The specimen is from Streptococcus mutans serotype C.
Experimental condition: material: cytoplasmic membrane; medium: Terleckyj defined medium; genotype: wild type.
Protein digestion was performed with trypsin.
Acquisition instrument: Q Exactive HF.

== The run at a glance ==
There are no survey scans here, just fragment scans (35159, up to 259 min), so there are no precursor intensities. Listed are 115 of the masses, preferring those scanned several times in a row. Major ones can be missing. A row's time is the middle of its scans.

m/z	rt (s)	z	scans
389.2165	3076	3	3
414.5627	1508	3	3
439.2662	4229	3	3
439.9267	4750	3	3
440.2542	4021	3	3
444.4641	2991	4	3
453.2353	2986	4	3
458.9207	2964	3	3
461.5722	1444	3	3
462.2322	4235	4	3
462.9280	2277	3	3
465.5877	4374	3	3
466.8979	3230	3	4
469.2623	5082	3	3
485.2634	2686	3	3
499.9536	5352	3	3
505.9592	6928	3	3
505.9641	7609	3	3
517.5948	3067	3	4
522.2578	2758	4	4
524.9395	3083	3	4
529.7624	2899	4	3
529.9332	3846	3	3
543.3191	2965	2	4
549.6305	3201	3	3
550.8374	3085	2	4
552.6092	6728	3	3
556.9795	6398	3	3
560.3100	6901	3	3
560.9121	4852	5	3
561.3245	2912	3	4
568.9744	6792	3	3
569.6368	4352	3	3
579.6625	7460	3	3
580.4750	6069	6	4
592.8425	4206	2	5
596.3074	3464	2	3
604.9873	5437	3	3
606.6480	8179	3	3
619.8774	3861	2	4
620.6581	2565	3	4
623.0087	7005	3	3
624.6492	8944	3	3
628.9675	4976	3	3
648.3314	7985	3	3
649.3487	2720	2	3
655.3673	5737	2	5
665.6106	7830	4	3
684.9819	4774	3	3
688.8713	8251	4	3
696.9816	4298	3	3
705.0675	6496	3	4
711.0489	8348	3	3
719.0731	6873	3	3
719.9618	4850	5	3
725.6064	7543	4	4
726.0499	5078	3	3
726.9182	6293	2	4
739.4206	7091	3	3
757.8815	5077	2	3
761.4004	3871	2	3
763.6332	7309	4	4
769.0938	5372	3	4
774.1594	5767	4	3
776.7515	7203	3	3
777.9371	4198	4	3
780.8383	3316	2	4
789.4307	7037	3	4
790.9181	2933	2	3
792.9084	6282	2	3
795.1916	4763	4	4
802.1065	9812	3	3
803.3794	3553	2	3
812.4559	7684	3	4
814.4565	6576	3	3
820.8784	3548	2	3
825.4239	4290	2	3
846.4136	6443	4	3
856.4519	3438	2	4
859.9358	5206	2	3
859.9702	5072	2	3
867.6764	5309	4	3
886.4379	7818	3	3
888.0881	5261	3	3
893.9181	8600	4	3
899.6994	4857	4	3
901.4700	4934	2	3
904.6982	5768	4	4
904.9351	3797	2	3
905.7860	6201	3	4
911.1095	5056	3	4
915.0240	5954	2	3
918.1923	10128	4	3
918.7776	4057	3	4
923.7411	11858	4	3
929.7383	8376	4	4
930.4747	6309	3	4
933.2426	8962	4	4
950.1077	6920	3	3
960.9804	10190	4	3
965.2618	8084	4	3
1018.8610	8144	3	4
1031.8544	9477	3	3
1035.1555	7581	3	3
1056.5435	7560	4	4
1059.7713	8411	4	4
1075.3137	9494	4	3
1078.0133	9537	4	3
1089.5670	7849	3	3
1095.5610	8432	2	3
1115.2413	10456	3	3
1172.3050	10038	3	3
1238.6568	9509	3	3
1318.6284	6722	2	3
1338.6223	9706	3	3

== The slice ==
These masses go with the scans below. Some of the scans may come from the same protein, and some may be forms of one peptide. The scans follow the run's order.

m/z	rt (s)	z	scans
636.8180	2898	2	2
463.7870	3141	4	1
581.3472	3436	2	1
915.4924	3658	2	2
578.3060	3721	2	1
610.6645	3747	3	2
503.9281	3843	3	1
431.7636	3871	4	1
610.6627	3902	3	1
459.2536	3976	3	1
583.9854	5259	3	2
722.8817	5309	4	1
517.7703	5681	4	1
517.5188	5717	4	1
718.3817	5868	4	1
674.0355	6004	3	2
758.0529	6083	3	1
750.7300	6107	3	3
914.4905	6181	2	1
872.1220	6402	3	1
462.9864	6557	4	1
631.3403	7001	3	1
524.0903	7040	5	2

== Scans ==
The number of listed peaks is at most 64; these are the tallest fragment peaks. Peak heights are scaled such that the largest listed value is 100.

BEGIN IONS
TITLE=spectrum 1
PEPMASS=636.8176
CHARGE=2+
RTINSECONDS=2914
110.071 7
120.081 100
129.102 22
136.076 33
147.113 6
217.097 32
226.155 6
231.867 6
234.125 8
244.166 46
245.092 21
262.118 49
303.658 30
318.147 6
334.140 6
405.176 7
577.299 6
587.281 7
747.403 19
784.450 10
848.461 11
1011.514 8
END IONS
Peptide call: FNYTSVM[Oxidation]AVPK (0.99)
Fragment matches:
- immonium F, 120.081
- y1-18, 129.102
- immonium Y, 136.076
- y1, 147.113
- y2-18, 226.155
- a2, 234.125
- y2, 244.166
- b2-17, 245.092
- b2, 262.118
- internal VM[Oxidation]A, 318.147
- y7, 747.403
- y8-64, 784.450
- y8, 848.461
- y9, 1011.514

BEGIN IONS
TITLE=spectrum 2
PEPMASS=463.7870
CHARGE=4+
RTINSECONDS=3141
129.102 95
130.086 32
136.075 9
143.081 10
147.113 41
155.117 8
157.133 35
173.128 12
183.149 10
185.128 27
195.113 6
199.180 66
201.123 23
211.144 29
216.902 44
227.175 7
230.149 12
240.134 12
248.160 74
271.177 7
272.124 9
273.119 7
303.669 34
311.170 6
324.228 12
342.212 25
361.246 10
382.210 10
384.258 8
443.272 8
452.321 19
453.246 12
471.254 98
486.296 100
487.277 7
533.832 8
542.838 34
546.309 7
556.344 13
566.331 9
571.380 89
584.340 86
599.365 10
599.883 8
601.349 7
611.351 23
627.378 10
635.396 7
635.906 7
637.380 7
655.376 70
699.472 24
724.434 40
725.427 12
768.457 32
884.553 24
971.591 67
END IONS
Peptide call: KAAAELALISGQKPLITK (0.99)
Fragment matches:
- y1-18, 129.102
- y1-17, 130.086
- internal AA, 143.081
- y1, 147.113
- internal LA-28, 157.133
- internal IS-28, 173.128
- internal PL-28, 183.149
- internal LA, 185.128
- internal LI-28, 199.180
- internal IS, 201.123
- internal PL, 211.144
- internal LI, 227.175
- y2-18, 230.149
- y2, 248.160
- b3, 271.177
- internal AAE, 272.124
- internal SGQ, 273.119
- internal PLI, 324.228
- b4, 342.212
- y3, 361.246
- internal KPLI, 452.321
- b5-18, 453.246
- b5, 471.254
- y9^2, 486.296
- y10-18^2, 533.832
- y10^2, 542.838
- a6, 556.344
- b6-18, 566.331
- y5, 571.380
- b6, 584.340
- a7, 627.378
- b7, 655.376
- y6, 699.472
- b8, 768.457
- y8, 884.553
- y9, 971.591

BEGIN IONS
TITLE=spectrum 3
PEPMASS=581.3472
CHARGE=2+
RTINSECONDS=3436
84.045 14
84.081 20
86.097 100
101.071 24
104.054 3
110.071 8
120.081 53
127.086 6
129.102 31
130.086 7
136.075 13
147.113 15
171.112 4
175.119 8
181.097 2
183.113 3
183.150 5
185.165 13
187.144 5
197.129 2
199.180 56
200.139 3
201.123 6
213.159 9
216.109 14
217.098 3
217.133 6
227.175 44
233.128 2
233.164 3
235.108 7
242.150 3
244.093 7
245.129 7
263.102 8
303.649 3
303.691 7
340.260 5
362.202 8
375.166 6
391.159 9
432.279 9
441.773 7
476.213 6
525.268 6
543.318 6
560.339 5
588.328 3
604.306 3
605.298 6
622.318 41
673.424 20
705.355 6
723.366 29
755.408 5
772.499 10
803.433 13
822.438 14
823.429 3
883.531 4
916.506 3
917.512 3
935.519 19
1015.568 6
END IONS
Peptide call: LIIVTPYNTK (0.99)
Fragment matches:
- immonium K-17, 84.081
- immonium L/I, 86.097
- y1-18, 129.102
- y1-17, 130.086
- immonium Y, 136.075
- y1, 147.113
- internal VT-18, 183.113
- internal IV-28, 185.165
- a2, 199.180
- internal VT, 201.123
- internal IV, 213.159
- b2, 227.175
- b3, 340.260
- y3, 362.202
- internal PYN, 375.166
- internal TPYN, 476.213
- y4, 525.268
- y5-18, 604.306
- y5-17, 605.298
- y5, 622.318
- y6-18, 705.355
- y6, 723.366
- y7, 822.438
- y8-18, 917.512
- y8, 935.519
- b9, 1015.568
Likely also present: FDQVLQTALK (2+, m/z 581.83): b2 263.102, b3 391.159, y4 432.279, y5 560.339, y6 673.424

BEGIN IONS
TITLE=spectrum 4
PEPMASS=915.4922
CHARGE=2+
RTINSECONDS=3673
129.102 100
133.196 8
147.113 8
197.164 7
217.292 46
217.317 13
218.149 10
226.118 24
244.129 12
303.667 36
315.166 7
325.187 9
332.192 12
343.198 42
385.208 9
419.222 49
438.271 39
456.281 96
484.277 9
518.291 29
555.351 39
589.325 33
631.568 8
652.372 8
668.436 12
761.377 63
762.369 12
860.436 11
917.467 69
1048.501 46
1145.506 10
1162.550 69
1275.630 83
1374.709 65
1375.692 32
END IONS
Peptide call: VDKIVLNMGVGDAVSNAK (0.99)
Fragment matches:
- y1-18, 129.102
- y1, 147.113
- y2, 218.149
- internal DK, 244.129
- y3-17, 315.166
- b3-18, 325.187
- y3, 332.192
- b3, 343.198
- y4, 419.222
- b4-18, 438.271
- b4, 456.281
- y5, 518.291
- b5, 555.351
- y6, 589.325
- b6, 668.436
- y8, 761.377
- y9, 860.436
- y10, 917.467
- y11, 1048.501
- y12-17, 1145.506
- y12, 1162.550
- y13, 1275.630
- y14, 1374.709

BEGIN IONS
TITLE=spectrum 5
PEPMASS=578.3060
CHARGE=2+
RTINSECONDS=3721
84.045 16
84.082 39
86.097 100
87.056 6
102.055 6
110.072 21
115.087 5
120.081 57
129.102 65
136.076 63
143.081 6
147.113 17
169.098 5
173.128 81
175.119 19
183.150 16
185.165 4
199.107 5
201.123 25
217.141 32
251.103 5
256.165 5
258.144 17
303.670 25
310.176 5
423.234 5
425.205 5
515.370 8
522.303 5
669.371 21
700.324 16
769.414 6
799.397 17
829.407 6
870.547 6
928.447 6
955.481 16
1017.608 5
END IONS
Peptide call: SIGVVFQDYK (0.99)
Fragment matches:
- immonium Q-17, 84.045
- immonium K-17, 84.082
- immonium L/I, 86.097
- immonium F, 120.081
- y1-18, 129.102
- immonium Y, 136.076
- y1, 147.113
- a2, 173.128
- b2, 201.123
- internal GVV, 256.165
- b3, 258.144
- y2, 310.176
- y3, 425.205
- y5, 700.324
- y6, 799.397
- b8-17, 829.407
- y8, 955.481

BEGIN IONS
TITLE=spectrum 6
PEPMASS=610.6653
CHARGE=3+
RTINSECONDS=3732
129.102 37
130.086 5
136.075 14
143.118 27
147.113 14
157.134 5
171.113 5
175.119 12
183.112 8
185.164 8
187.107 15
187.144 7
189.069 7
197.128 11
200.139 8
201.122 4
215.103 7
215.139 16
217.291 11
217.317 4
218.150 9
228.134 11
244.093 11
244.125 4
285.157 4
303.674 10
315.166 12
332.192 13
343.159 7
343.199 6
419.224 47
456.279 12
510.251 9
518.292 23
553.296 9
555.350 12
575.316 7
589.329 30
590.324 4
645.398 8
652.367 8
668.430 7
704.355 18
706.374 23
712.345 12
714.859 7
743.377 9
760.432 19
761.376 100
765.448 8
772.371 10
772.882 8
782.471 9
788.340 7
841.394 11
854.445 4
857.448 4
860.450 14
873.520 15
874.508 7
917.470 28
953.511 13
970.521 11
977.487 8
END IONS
Same neutral mass as scan 4, in a different charge state. Recurring here: that scan's y2, y3, y4, y5, y6, y8, y9 and y10.
Peptide call: VDKIVLNMGVGDAVSNAK (0.99)
Fragment matches:
- y1-18, 129.102
- y1-17, 130.086
- internal AV-28, 143.118
- y1, 147.113
- internal AV, 171.113
- a2, 187.107
- internal MG, 189.069
- y2-18, 200.139
- y2-17, 201.122
- b2, 215.103
- y2, 218.150
- internal LN, 228.134
- internal GDA, 244.093
- y3-17, 315.166
- y3, 332.192
- internal VGDA, 343.159
- b3, 343.199
- y4, 419.224
- b4, 456.279
- y5, 518.292
- b5, 555.350
- y6, 589.329
- b6, 668.430
- y7, 704.355
- b14^2, 706.374
- y8-18, 743.377
- y8, 761.376
- b7-17, 765.448
- b7, 782.471
- y17-17^2, 857.448
- y9, 860.450
- y10, 917.470
- b9-17, 953.511
- b9, 970.521

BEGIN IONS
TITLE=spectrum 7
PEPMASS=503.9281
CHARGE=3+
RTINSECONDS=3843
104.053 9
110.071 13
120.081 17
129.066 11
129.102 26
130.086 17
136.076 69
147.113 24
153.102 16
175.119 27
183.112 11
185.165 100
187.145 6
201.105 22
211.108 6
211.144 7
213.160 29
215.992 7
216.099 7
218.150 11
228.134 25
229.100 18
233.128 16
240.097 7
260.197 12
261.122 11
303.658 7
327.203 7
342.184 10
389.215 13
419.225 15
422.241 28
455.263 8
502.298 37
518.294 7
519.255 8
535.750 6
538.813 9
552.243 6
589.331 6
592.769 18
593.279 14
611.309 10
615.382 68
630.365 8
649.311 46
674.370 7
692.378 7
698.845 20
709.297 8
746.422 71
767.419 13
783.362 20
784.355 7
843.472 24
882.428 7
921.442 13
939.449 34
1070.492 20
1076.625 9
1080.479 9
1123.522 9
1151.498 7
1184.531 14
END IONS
Relative to scan 4, this peptide measures about 320.21 Da lighter. Recurring here: scan 4's y1, y2, y4, y5 and y6.
Peptide call: IVLNMGVGDAVSNAK with a sodium ion in place of a proton (+21.982 Da) (unlocalised) (0.90)
Fragment matches:
- immonium M, 104.053
- y1-18, 129.102
- y1-17, 130.086
- y1, 147.113
- a2, 185.165
- b2, 213.160
- y2, 218.150
- internal VLN, 327.203
- y4, 419.225
- y5, 518.294
- y11^2, 535.750
- y6, 589.331
- y12^2, 592.769
- y13^2, 649.311
- y14^2, 698.845
- b8-17, 767.419
- y8, 783.362
- y9, 882.428
- b9, 921.442
- y10, 939.449
- y11, 1070.492
- y12, 1184.531

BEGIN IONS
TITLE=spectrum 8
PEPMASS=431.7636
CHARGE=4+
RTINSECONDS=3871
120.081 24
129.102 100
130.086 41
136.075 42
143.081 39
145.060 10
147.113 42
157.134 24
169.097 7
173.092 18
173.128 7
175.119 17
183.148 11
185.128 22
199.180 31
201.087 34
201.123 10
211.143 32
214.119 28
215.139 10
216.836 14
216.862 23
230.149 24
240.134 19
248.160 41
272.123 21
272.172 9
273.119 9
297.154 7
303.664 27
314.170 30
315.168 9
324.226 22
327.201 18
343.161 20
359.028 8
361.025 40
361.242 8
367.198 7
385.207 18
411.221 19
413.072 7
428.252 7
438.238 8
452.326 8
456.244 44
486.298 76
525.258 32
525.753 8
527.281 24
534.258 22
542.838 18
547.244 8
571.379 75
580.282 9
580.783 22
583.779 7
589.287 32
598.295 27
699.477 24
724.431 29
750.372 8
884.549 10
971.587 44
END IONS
Compared with scan 2, the neutral mass is about 128.09 Da lighter. Shared peaks include that scan's y2, y3, y5, y6, y8, y9, y9^2 and y10^2. Shifted by that mass: that scan's b3 to 143.081 (b2 here), b4 to 214.119 (b3 here), b5 to 343.161 (b4 here), b6 to 456.244 (b5 here), b7 to 527.281 (b6 here).
Peptide call: AAAELALISGQKPLITK (0.99)
Fragment matches:
- y1-18, 129.102
- y1-17, 130.086
- b2, 143.081
- y1, 147.113
- b3, 214.119
- y2-18, 230.149
- y2, 248.160
- internal AAE, 272.123
- internal SGQ, 273.119
- internal AEL, 314.170
- a4, 315.168
- internal PLI, 324.226
- b4, 343.161
- y3, 361.242
- internal AAEL, 385.207
- a5, 428.252
- b5-18, 438.238
- b5, 456.244
- y9^2, 486.298
- b6, 527.281
- y10^2, 542.838
- y5, 571.379
- y6, 699.477
- y8, 884.549
- y9, 971.587

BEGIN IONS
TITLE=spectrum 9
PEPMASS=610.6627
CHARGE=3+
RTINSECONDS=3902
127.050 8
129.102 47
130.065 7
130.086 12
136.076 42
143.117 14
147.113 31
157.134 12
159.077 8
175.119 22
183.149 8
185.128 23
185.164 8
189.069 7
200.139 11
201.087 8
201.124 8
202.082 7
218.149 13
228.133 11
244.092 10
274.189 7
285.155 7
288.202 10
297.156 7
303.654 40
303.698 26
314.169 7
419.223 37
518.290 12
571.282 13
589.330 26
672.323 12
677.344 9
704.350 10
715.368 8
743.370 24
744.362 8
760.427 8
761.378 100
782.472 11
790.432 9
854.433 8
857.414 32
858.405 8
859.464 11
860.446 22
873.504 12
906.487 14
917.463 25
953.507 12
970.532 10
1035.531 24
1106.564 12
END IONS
Same neutral mass as scan 4, at another charge, but 4 min later. The peaks in common include that scan's y1, y2, y4, y5, y6, y8, y9 and y10.
Peptide call: VDKIVLNMGVGDAVSNAK (0.99)
Fragment matches:
- y1-18, 129.102
- y1-17, 130.086
- y1, 147.113
- internal MG, 189.069
- y2-18, 200.139
- y2-17, 201.124
- internal SN, 202.082
- y2, 218.149
- internal LN, 228.133
- internal GDA, 244.092
- y4, 419.223
- y5, 518.290
- y6, 589.330
- y7, 704.350
- y8-18, 743.370
- y8-17, 744.362
- y8, 761.378
- b7, 782.472
- y9, 860.446
- y10, 917.463
- b9-17, 953.507
- b9, 970.532

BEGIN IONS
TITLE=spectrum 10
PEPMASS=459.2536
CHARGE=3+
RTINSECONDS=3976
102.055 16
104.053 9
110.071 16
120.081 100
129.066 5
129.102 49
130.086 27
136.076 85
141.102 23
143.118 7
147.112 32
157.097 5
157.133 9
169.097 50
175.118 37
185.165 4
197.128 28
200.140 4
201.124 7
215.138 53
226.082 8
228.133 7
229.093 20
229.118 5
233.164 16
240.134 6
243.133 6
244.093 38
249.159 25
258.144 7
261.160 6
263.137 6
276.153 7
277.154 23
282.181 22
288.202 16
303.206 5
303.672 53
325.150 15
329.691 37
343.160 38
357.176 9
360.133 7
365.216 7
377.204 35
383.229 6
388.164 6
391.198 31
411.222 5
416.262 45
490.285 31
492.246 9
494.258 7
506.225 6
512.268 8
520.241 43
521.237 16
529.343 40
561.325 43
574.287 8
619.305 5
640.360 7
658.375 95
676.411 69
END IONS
Peptide call: YLNEVVPALTEK (0.99)
Fragment matches:
- immonium E, 102.055
- y1-18, 129.102
- y1-17, 130.086
- immonium Y, 136.076
- y1, 147.112
- a2, 249.159
- y2-18, 258.144
- y2, 276.153
- b2, 277.154
- internal PAL, 282.181
- internal NEV-18, 325.150
- y6^2, 329.691
- internal NEV, 343.160
- internal LNE, 357.176
- y3, 377.204
- internal PALT, 383.229
- b3, 391.198
- y4, 490.285
- a4, 492.246
- internal PALTE, 512.268
- b4, 520.241
- y5, 561.325
- b5, 619.305
- y6-18, 640.360
- y6, 658.375

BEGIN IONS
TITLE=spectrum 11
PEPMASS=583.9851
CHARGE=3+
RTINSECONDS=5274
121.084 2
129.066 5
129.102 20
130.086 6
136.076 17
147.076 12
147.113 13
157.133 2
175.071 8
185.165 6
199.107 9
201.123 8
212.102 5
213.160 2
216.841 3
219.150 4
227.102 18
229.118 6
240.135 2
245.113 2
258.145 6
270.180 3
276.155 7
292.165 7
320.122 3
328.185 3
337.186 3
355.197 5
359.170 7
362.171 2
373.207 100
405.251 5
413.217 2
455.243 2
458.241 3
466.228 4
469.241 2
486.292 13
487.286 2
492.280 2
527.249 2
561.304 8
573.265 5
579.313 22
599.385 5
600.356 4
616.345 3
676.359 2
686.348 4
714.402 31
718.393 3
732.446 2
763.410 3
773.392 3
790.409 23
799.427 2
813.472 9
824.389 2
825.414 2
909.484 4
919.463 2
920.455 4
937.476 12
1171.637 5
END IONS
Peptide call: no reliable match

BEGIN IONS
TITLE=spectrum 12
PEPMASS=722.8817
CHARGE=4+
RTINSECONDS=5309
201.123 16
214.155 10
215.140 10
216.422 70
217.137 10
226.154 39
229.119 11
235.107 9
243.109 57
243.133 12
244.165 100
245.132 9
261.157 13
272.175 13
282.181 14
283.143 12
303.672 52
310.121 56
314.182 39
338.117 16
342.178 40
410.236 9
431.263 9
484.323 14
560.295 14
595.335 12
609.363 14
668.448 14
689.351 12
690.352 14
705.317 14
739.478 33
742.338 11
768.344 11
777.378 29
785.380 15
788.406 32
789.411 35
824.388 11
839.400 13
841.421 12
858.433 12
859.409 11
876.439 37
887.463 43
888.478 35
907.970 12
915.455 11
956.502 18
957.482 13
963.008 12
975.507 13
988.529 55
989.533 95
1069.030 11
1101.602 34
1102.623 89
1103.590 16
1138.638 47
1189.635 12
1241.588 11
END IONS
Peptide call: EKYLNEVVPALTEKFNYTSVM[Oxidation]AVPK picked at isotope +2 (0.60) or none of these (0.40)
Fragment matches:
- y2-18, 226.154
- y2, 244.165
- b6, 777.378
- b7-18, 858.433
- b7-17, 859.409
- b7, 876.439
- y16^2, 907.970
- y17^2, 956.502
- b8, 975.507

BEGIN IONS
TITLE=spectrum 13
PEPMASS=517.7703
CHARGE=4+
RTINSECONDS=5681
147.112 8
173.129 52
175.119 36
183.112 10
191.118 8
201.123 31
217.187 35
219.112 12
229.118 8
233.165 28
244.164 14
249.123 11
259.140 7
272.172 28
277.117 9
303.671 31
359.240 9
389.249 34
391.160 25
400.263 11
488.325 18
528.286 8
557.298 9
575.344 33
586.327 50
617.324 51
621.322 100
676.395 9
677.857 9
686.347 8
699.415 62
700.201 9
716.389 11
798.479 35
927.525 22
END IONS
Peptide call: TVFENIAFAM[Oxidation]EVIGEKPR picked at isotope +1 (0.90)
Fragment matches:
- a2, 173.129
- y1, 175.119
- b2-18, 183.112
- internal AF-28, 191.118
- b2, 201.123
- internal AF, 219.112
- internal EV, 229.118
- internal FE-28, 249.123
- y2, 272.172
- internal FE, 277.117
- internal FEN, 391.160
- y3, 400.263
- y5, 586.327
- b6-18, 686.347
- y6, 699.415
- y7, 798.479
- y8, 927.525

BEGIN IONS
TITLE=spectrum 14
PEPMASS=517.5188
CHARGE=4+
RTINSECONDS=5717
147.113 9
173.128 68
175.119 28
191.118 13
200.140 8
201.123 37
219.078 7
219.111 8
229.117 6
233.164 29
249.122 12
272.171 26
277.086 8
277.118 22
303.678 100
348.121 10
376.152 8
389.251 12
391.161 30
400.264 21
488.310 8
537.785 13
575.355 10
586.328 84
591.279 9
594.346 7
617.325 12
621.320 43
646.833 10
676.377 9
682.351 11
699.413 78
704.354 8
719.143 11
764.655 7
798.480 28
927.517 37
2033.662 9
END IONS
Peptide call: TVFENIAFAM[Oxidation]EVIGEKPR (0.99)
Fragment matches:
- a2, 173.128
- y1, 175.119
- internal AF-28, 191.118
- b2, 201.123
- internal AM[Oxidation], 219.078
- internal AF, 219.111
- internal EV, 229.117
- internal FE-28, 249.122
- y2, 272.171
- internal M[Oxidation]E, 277.086
- internal FE, 277.118
- internal AM[Oxidation]E, 348.121
- internal M[Oxidation]EV, 376.152
- internal FEN, 391.161
- y3, 400.264
- y9^2, 537.785
- y5, 586.328
- b5, 591.279
- y11^2, 646.833
- y12^2, 682.351
- y6, 699.413
- b6, 704.354
- y7, 798.480
- y8, 927.517

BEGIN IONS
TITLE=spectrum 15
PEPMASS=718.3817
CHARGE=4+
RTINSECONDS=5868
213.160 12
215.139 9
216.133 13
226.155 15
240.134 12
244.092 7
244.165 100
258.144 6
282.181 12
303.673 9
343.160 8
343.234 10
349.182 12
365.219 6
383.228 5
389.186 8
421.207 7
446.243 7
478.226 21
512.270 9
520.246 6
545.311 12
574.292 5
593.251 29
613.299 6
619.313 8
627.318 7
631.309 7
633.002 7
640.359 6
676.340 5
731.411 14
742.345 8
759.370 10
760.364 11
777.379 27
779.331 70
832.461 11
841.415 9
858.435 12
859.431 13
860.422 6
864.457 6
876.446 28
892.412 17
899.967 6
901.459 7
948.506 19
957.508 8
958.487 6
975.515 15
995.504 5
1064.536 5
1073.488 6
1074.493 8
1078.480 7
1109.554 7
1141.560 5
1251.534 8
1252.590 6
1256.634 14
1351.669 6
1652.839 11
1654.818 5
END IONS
Peptide call: EKYLNEVVPALTEKFNYTSVMAVPK (0.99)
Fragment matches:
- internal LT, 215.139
- y2-18, 226.155
- b2-18, 240.134
- internal NE, 244.092
- y2, 244.165
- b2, 258.144
- internal PAL, 282.181
- internal NEV, 343.160
- y3, 343.234
- internal PALT, 383.228
- internal SVMA, 389.186
- b3, 421.207
- internal PALTE, 512.270
- y5, 545.311
- b5-17, 631.309
- y7, 731.411
- b6-18, 759.370
- b6, 777.379
- y8, 832.461
- b7-18, 858.435
- b7-18 iso1, 859.431
- y15^2, 864.457
- b7, 876.446
- y16^2, 899.967
- y17^2, 948.506
- b8-18, 957.508
- b8-17, 958.487
- b8, 975.515
- y10, 1109.554
- y11, 1256.634
Likely also present: VLAEMTQQGDWIWDESSR (3+, m/z 717.66): b2 213.160, y3 349.182, y4 478.226, y5 593.251, y6 779.331, y7 892.412, b10 1073.488

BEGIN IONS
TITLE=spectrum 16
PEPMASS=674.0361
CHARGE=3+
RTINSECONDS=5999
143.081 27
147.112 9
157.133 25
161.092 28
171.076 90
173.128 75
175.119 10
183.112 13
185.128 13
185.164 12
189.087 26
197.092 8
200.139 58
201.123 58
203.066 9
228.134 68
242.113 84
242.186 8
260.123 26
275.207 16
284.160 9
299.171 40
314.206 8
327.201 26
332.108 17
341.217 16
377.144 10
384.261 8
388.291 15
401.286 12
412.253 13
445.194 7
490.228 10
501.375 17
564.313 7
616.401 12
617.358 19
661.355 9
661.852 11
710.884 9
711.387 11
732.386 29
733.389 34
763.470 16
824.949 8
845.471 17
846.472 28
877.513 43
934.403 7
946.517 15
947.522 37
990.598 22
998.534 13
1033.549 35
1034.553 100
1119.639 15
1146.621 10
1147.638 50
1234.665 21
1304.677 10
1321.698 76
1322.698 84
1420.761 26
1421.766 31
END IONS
Peptide call: STAINLVSDEINFDILKK (0.99)
Fragment matches:
- y1, 147.112
- a2, 161.092
- b2-18, 171.076
- b2, 189.087
- b3-18, 242.113
- b3, 260.123
- y2, 275.207
- internal AIN, 299.171
- internal NLV, 327.201
- internal SDE, 332.108
- internal INL, 341.217
- internal NFD, 377.144
- y3, 388.291
- internal AINL, 412.253
- internal SDEI, 445.194
- internal INFD, 490.228
- y4, 501.375
- y5, 616.401
- y11^2, 661.355
- y11^2 iso1, 661.852
- y12^2, 710.884
- y12^2 iso1, 711.387
- y6, 763.470
- y7, 877.513
- y8, 990.598
- y9, 1119.639
- y10, 1234.665
- y11-17, 1304.677
- y11, 1321.698
- y11 iso1, 1322.698
- y12, 1420.761
- y12 iso1, 1421.766
Likely also present: SIISTIDTDLLR (2+, m/z 673.88): y1 175.119, b2 201.123, b3 314.206, y3 401.286, y5 617.358, y6 732.386, y7 845.471, y8 946.517, y9 1033.549

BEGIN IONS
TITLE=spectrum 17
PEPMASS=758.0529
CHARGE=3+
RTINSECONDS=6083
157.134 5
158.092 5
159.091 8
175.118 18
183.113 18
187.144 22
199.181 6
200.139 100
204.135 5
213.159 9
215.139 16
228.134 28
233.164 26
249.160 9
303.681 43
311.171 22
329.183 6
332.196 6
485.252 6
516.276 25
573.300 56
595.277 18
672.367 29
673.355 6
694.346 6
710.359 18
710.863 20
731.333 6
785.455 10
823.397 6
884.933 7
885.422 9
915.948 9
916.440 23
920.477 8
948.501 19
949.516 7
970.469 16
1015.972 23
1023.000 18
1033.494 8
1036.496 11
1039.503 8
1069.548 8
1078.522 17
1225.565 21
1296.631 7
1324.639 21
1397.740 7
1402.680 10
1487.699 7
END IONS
Peptide call: NITISVNQGEFVYLVGPSGAGK with a sodium ion in place of a proton (+21.982 Da) (unlocalised) (0.90)
Fragment matches:
- internal IT-28, 187.144
- a2, 200.139
- y2, 204.135
- internal LV, 213.159
- internal IT, 215.139
- b2, 228.134
- b3-18, 311.171
- b3, 329.183
- y4, 332.196
- y6, 516.276
- y7, 573.300
- y8, 672.367
- y13^2, 673.355
- y9, 785.455
- y18^2, 915.948
- y10, 948.501
- y20^2, 1023.000
- b10, 1078.522
- b11, 1225.565
- b12, 1324.639
- y14, 1402.680
- b13, 1487.699

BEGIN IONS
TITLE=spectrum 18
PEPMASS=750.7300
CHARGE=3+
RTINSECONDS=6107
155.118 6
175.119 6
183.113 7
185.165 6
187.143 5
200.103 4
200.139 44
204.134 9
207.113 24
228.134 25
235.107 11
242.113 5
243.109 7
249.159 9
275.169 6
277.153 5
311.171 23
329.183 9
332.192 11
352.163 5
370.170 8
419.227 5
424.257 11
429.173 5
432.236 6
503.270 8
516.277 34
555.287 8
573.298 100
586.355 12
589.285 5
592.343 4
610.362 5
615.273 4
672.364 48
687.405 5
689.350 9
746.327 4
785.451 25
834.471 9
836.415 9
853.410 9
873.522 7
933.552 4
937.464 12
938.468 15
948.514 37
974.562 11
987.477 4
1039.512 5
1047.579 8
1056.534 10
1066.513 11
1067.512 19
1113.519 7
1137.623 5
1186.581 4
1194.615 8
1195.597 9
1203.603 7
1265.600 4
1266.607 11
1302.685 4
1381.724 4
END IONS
Compared with scan 17, the neutral mass is about 21.97 Da lighter. The peaks in common include that scan's b3, y2, y4, y6, y7, y8, y9 and y10. Shifted by that mass: scan 17's b10 to 1056.534, b11 to 1203.603, b12 to 1302.685.
Peptide call: NITISVNQGEFVYLVGPSGAGK (0.99)
Fragment matches:
- a2, 200.139
- y2, 204.134
- b2, 228.134
- internal GPS, 242.113
- internal NQ, 243.109
- internal YL-28, 249.159
- y3, 275.169
- internal YL, 277.153
- b3-18, 311.171
- b3, 329.183
- y4, 332.192
- internal PSGAG, 370.170
- y5, 419.227
- b4-18, 424.257
- internal NQGE, 429.173
- y6, 516.277
- y7-18, 555.287
- y7, 573.298
- b6-18, 610.362
- y8, 672.364
- y9, 785.451
- y10, 948.514
- b10-17, 1039.512
- y11, 1047.579
- b10, 1056.534
- b11-17, 1186.581
- b11, 1203.603
- b12, 1302.685
Likely also present: KIFDFSDPYYTSNTLLAVR (3+, m/z 750.72): y1 175.119, b7 853.410, y9 974.562, b9 1113.519, y10 1137.623

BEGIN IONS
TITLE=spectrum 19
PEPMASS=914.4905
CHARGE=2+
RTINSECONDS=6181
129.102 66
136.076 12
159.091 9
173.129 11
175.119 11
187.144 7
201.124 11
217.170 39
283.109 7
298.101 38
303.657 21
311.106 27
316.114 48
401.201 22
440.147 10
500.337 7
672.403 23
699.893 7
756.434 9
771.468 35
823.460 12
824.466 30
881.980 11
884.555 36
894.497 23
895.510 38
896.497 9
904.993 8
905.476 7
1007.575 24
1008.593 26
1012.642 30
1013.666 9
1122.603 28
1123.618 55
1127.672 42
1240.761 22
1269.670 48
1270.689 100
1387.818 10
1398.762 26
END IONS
Peptide call: M[Oxidation]YEFLDKLVTVSLPR picked at isotope +1 (0.99)
Fragment matches:
- immonium Y, 136.076
- y1, 175.119
- a2, 283.109
- b2, 311.106
- b3, 440.147
- y6, 672.403
- y7, 771.468
- y8, 884.555
- parent-18^2, 904.993
- parent-17^2, 905.476
- y9, 1012.642
- y10, 1127.672
- y11, 1240.761
- y12, 1387.818

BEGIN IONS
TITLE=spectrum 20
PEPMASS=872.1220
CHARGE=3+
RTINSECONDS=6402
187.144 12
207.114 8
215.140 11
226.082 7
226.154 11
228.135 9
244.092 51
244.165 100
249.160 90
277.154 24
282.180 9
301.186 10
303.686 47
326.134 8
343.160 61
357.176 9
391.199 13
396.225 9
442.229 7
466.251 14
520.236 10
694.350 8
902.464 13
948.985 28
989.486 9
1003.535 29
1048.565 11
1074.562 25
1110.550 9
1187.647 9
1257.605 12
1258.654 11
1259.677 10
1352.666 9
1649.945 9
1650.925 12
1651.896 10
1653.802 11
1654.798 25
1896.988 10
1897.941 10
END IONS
Compared with scan 10, the neutral mass is about 1238.61 Da heavier. Shared peaks include that scan's b2, b3 and b4. Moved by the same mass, divided by the ion's charge: scan 10's y6 to 1896.988 (y17 here), y6^2 to 948.985 (y17^2 here).
Peptide call: YLNEVVPALTEKFN[Deamidated]YTSVMAVPK (0.80) or none of these (0.20)
Fragment matches:
- y2-18, 226.154
- y2, 244.165
- a2, 249.160
- b2, 277.154
- internal PAL, 282.180
- internal NEV, 343.160
- internal LNE, 357.176
- b3, 391.199
- internal NEVV, 442.229
- b4, 520.236
- y17^2, 948.985
- y10, 1110.550
- y11, 1257.605
- y17, 1896.988

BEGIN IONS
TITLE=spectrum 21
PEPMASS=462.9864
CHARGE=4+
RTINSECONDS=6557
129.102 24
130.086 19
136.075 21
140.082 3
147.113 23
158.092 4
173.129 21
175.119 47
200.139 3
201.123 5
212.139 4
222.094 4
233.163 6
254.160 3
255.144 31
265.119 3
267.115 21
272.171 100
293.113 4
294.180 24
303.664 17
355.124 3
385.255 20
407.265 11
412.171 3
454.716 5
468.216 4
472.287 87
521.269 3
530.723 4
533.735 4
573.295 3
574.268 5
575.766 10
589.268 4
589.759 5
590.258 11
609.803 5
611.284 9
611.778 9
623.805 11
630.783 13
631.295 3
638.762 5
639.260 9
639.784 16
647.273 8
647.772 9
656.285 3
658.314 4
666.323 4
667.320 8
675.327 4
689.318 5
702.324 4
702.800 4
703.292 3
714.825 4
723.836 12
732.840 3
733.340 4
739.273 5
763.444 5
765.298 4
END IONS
Peptide call: MYEFLDKLVTVSLPR, carrying a calcium ion in place of two protons (+37.947 Da) at an undetermined site (0.90)
Fragment matches:
- immonium Y, 136.075
- y1-17, 158.092
- internal VT-28, 173.129
- y1, 175.119
- internal VT, 201.123
- y2-18, 254.160
- y2-17, 255.144
- a2, 267.115
- y2, 272.171
- y3, 385.255
- y4, 472.287
- b8-18^2, 530.723
- y14^3, 573.295
- b9^2, 589.268
- b10-18^2, 630.783
- b10^2, 639.784
- b11^2, 689.318
- b12-18^2, 723.836
- b12^2, 732.840
- b12^2 iso1, 733.340

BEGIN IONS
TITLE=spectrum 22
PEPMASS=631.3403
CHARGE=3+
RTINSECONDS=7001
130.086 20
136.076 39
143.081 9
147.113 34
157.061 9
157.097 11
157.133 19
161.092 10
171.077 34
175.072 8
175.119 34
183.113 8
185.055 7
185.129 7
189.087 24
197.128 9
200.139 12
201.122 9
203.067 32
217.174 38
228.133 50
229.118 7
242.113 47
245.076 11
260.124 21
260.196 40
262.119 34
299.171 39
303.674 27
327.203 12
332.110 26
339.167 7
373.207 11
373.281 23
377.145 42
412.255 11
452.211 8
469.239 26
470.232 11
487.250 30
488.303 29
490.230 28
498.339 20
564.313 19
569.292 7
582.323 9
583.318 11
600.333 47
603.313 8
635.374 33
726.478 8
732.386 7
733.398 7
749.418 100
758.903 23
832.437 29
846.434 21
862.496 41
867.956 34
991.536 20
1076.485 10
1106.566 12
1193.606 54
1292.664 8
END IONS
Against scan 16, this peptide measures about 128.09 Da lighter. The peaks in common include scan 16's b2, b3 and y1. Moved by the same mass: scan 16's y3 to 260.196 (y2 here), y4 to 373.281 (y3 here), y5 to 488.303 (y4 here), y6 to 635.374 (y5 here), y7 to 749.418 (y6 here).
Peptide call: STAINLVSDEINFDILK (0.99)
Fragment matches:
- y1-17, 130.086
- y1, 147.113
- internal AI-28, 157.133
- a2, 161.092
- b2-18, 171.077
- internal SD-28, 175.072
- internal SD-18, 185.055
- internal AI, 185.129
- b2, 189.087
- internal IN-28, 200.139
- internal DI-28, 201.122
- internal SD, 203.067
- internal IN, 228.133
- internal DI, 229.118
- b3-18, 242.113
- internal DE, 245.076
- b3, 260.124
- y2, 260.196
- internal NF, 262.119
- internal AIN, 299.171
- internal NLV, 327.203
- internal SDE, 332.110
- b4, 373.207
- y3, 373.281
- internal NFD, 377.145
- internal AINL, 412.255
- b5-18, 469.239
- b5-17, 470.232
- b5, 487.250
- y4, 488.303
- internal INFD, 490.230
- b6-18, 582.323
- b6-17, 583.318
- b6, 600.333
- y5, 635.374
- y6-17, 732.386
- y6, 749.418
- y7, 862.496
- y8, 991.536
- y9, 1106.566
- y10, 1193.606
- y11, 1292.664

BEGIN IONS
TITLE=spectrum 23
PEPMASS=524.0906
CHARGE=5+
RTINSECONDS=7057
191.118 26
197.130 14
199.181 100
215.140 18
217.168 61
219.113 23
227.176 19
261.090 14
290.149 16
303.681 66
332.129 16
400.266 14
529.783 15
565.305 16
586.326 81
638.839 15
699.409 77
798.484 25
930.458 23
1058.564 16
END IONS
Relative to scan 14, the neutral mass is about 549.37 Da heavier. Shared peaks include scan 14's y3, y5, y6 and y7.
Peptide call: LLPNKTVFENIAFAMEVIGEKPR (0.90)
Fragment matches:
- internal AF-28, 191.118
- a2, 199.181
- internal AF, 219.113
- b2, 227.176
- internal ME, 261.090
- internal AFA, 290.149
- internal AME, 332.129
- y3, 400.266
- y9^2, 529.783
- y10^2, 565.305
- y5, 586.326
- y11^2, 638.839
- y6, 699.409
- y7, 798.484
- y9, 1058.564

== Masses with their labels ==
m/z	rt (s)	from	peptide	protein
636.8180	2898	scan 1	FNYTSVM[Oxidation]AVPK	rplE
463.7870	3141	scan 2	KAAAELALISGQKPLITK	rplE
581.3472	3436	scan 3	LIIVTPYNTK	Acetyltransferase (A0AAX1K1P1)
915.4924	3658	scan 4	VDKIVLNMGVGDAVSNAK	rplE
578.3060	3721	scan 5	SIGVVFQDYK	ftsE
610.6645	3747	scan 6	VDKIVLNMGVGDAVSNAK	rplE
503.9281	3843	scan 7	IVLNMGVGDAVSNAK with a sodium ion in place of a proton (+21.982 Da); the site is not settled	rplE
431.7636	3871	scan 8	AAAELALISGQKPLITK	rplE
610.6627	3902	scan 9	VDKIVLNMGVGDAVSNAK	rplE
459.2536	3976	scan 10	YLNEVVPALTEK	rplE
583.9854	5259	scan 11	no label	-
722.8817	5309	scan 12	EKYLNEVVPALTEKFNYTSVM[Oxidation]AVPK picked at isotope +2 (uncertain)	rplE, if the peptide is right
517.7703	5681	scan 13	TVFENIAFAM[Oxidation]EVIGEKPR picked at isotope +1	ftsE
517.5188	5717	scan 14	TVFENIAFAM[Oxidation]EVIGEKPR	ftsE
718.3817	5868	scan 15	EKYLNEVVPALTEKFNYTSVMAVPK	rplE
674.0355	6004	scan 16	STAINLVSDEINFDILKK	YpmS family protein (A0AAX1K0F2)
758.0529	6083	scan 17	NITISVNQGEFVYLVGPSGAGK plus a sodium ion in place of a proton (+21.982 Da), site not determined	ftsE
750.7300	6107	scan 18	NITISVNQGEFVYLVGPSGAGK	ftsE
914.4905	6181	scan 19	M[Oxidation]YEFLDKLVTVSLPR picked at isotope +1	rplE
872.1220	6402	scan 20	YLNEVVPALTEKFN[Deamidated]YTSVMAVPK (uncertain)	rplE, if the peptide is right
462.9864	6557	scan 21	MYEFLDKLVTVSLPR with a calcium ion in place of two protons (+37.947 Da) (unlocalised)	rplE
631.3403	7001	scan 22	STAINLVSDEINFDILK	YpmS family protein (A0AAX1K0F2)
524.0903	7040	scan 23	LLPNKTVFENIAFAMEVIGEKPR	ftsE

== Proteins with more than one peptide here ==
- Scans 1, 2, 4, 6, 7, 8, 9, 10, 15, 19 and 21: 8 peptides of Large ribosomal subunit protein uL5 (rplE, Q8DS25). These scans cover residues 7-49, 53-70 and 97-111 of its 180 residues. Scans 12 and 20 may belong here too.
- Scans 5, 13, 14, 17, 18 and 23: 4 peptides of Cell division ATP-binding protein FtsE (ftsE, A0AAX1K3Y1). These scans cover residues 22-43 and 82-114 of its 230 residues.
- Scans 16 and 22: 2 peptides of YpmS family protein (IGS65_005025, A0AAX1K0F2). These scans cover residues 180-197 of its 199 residues.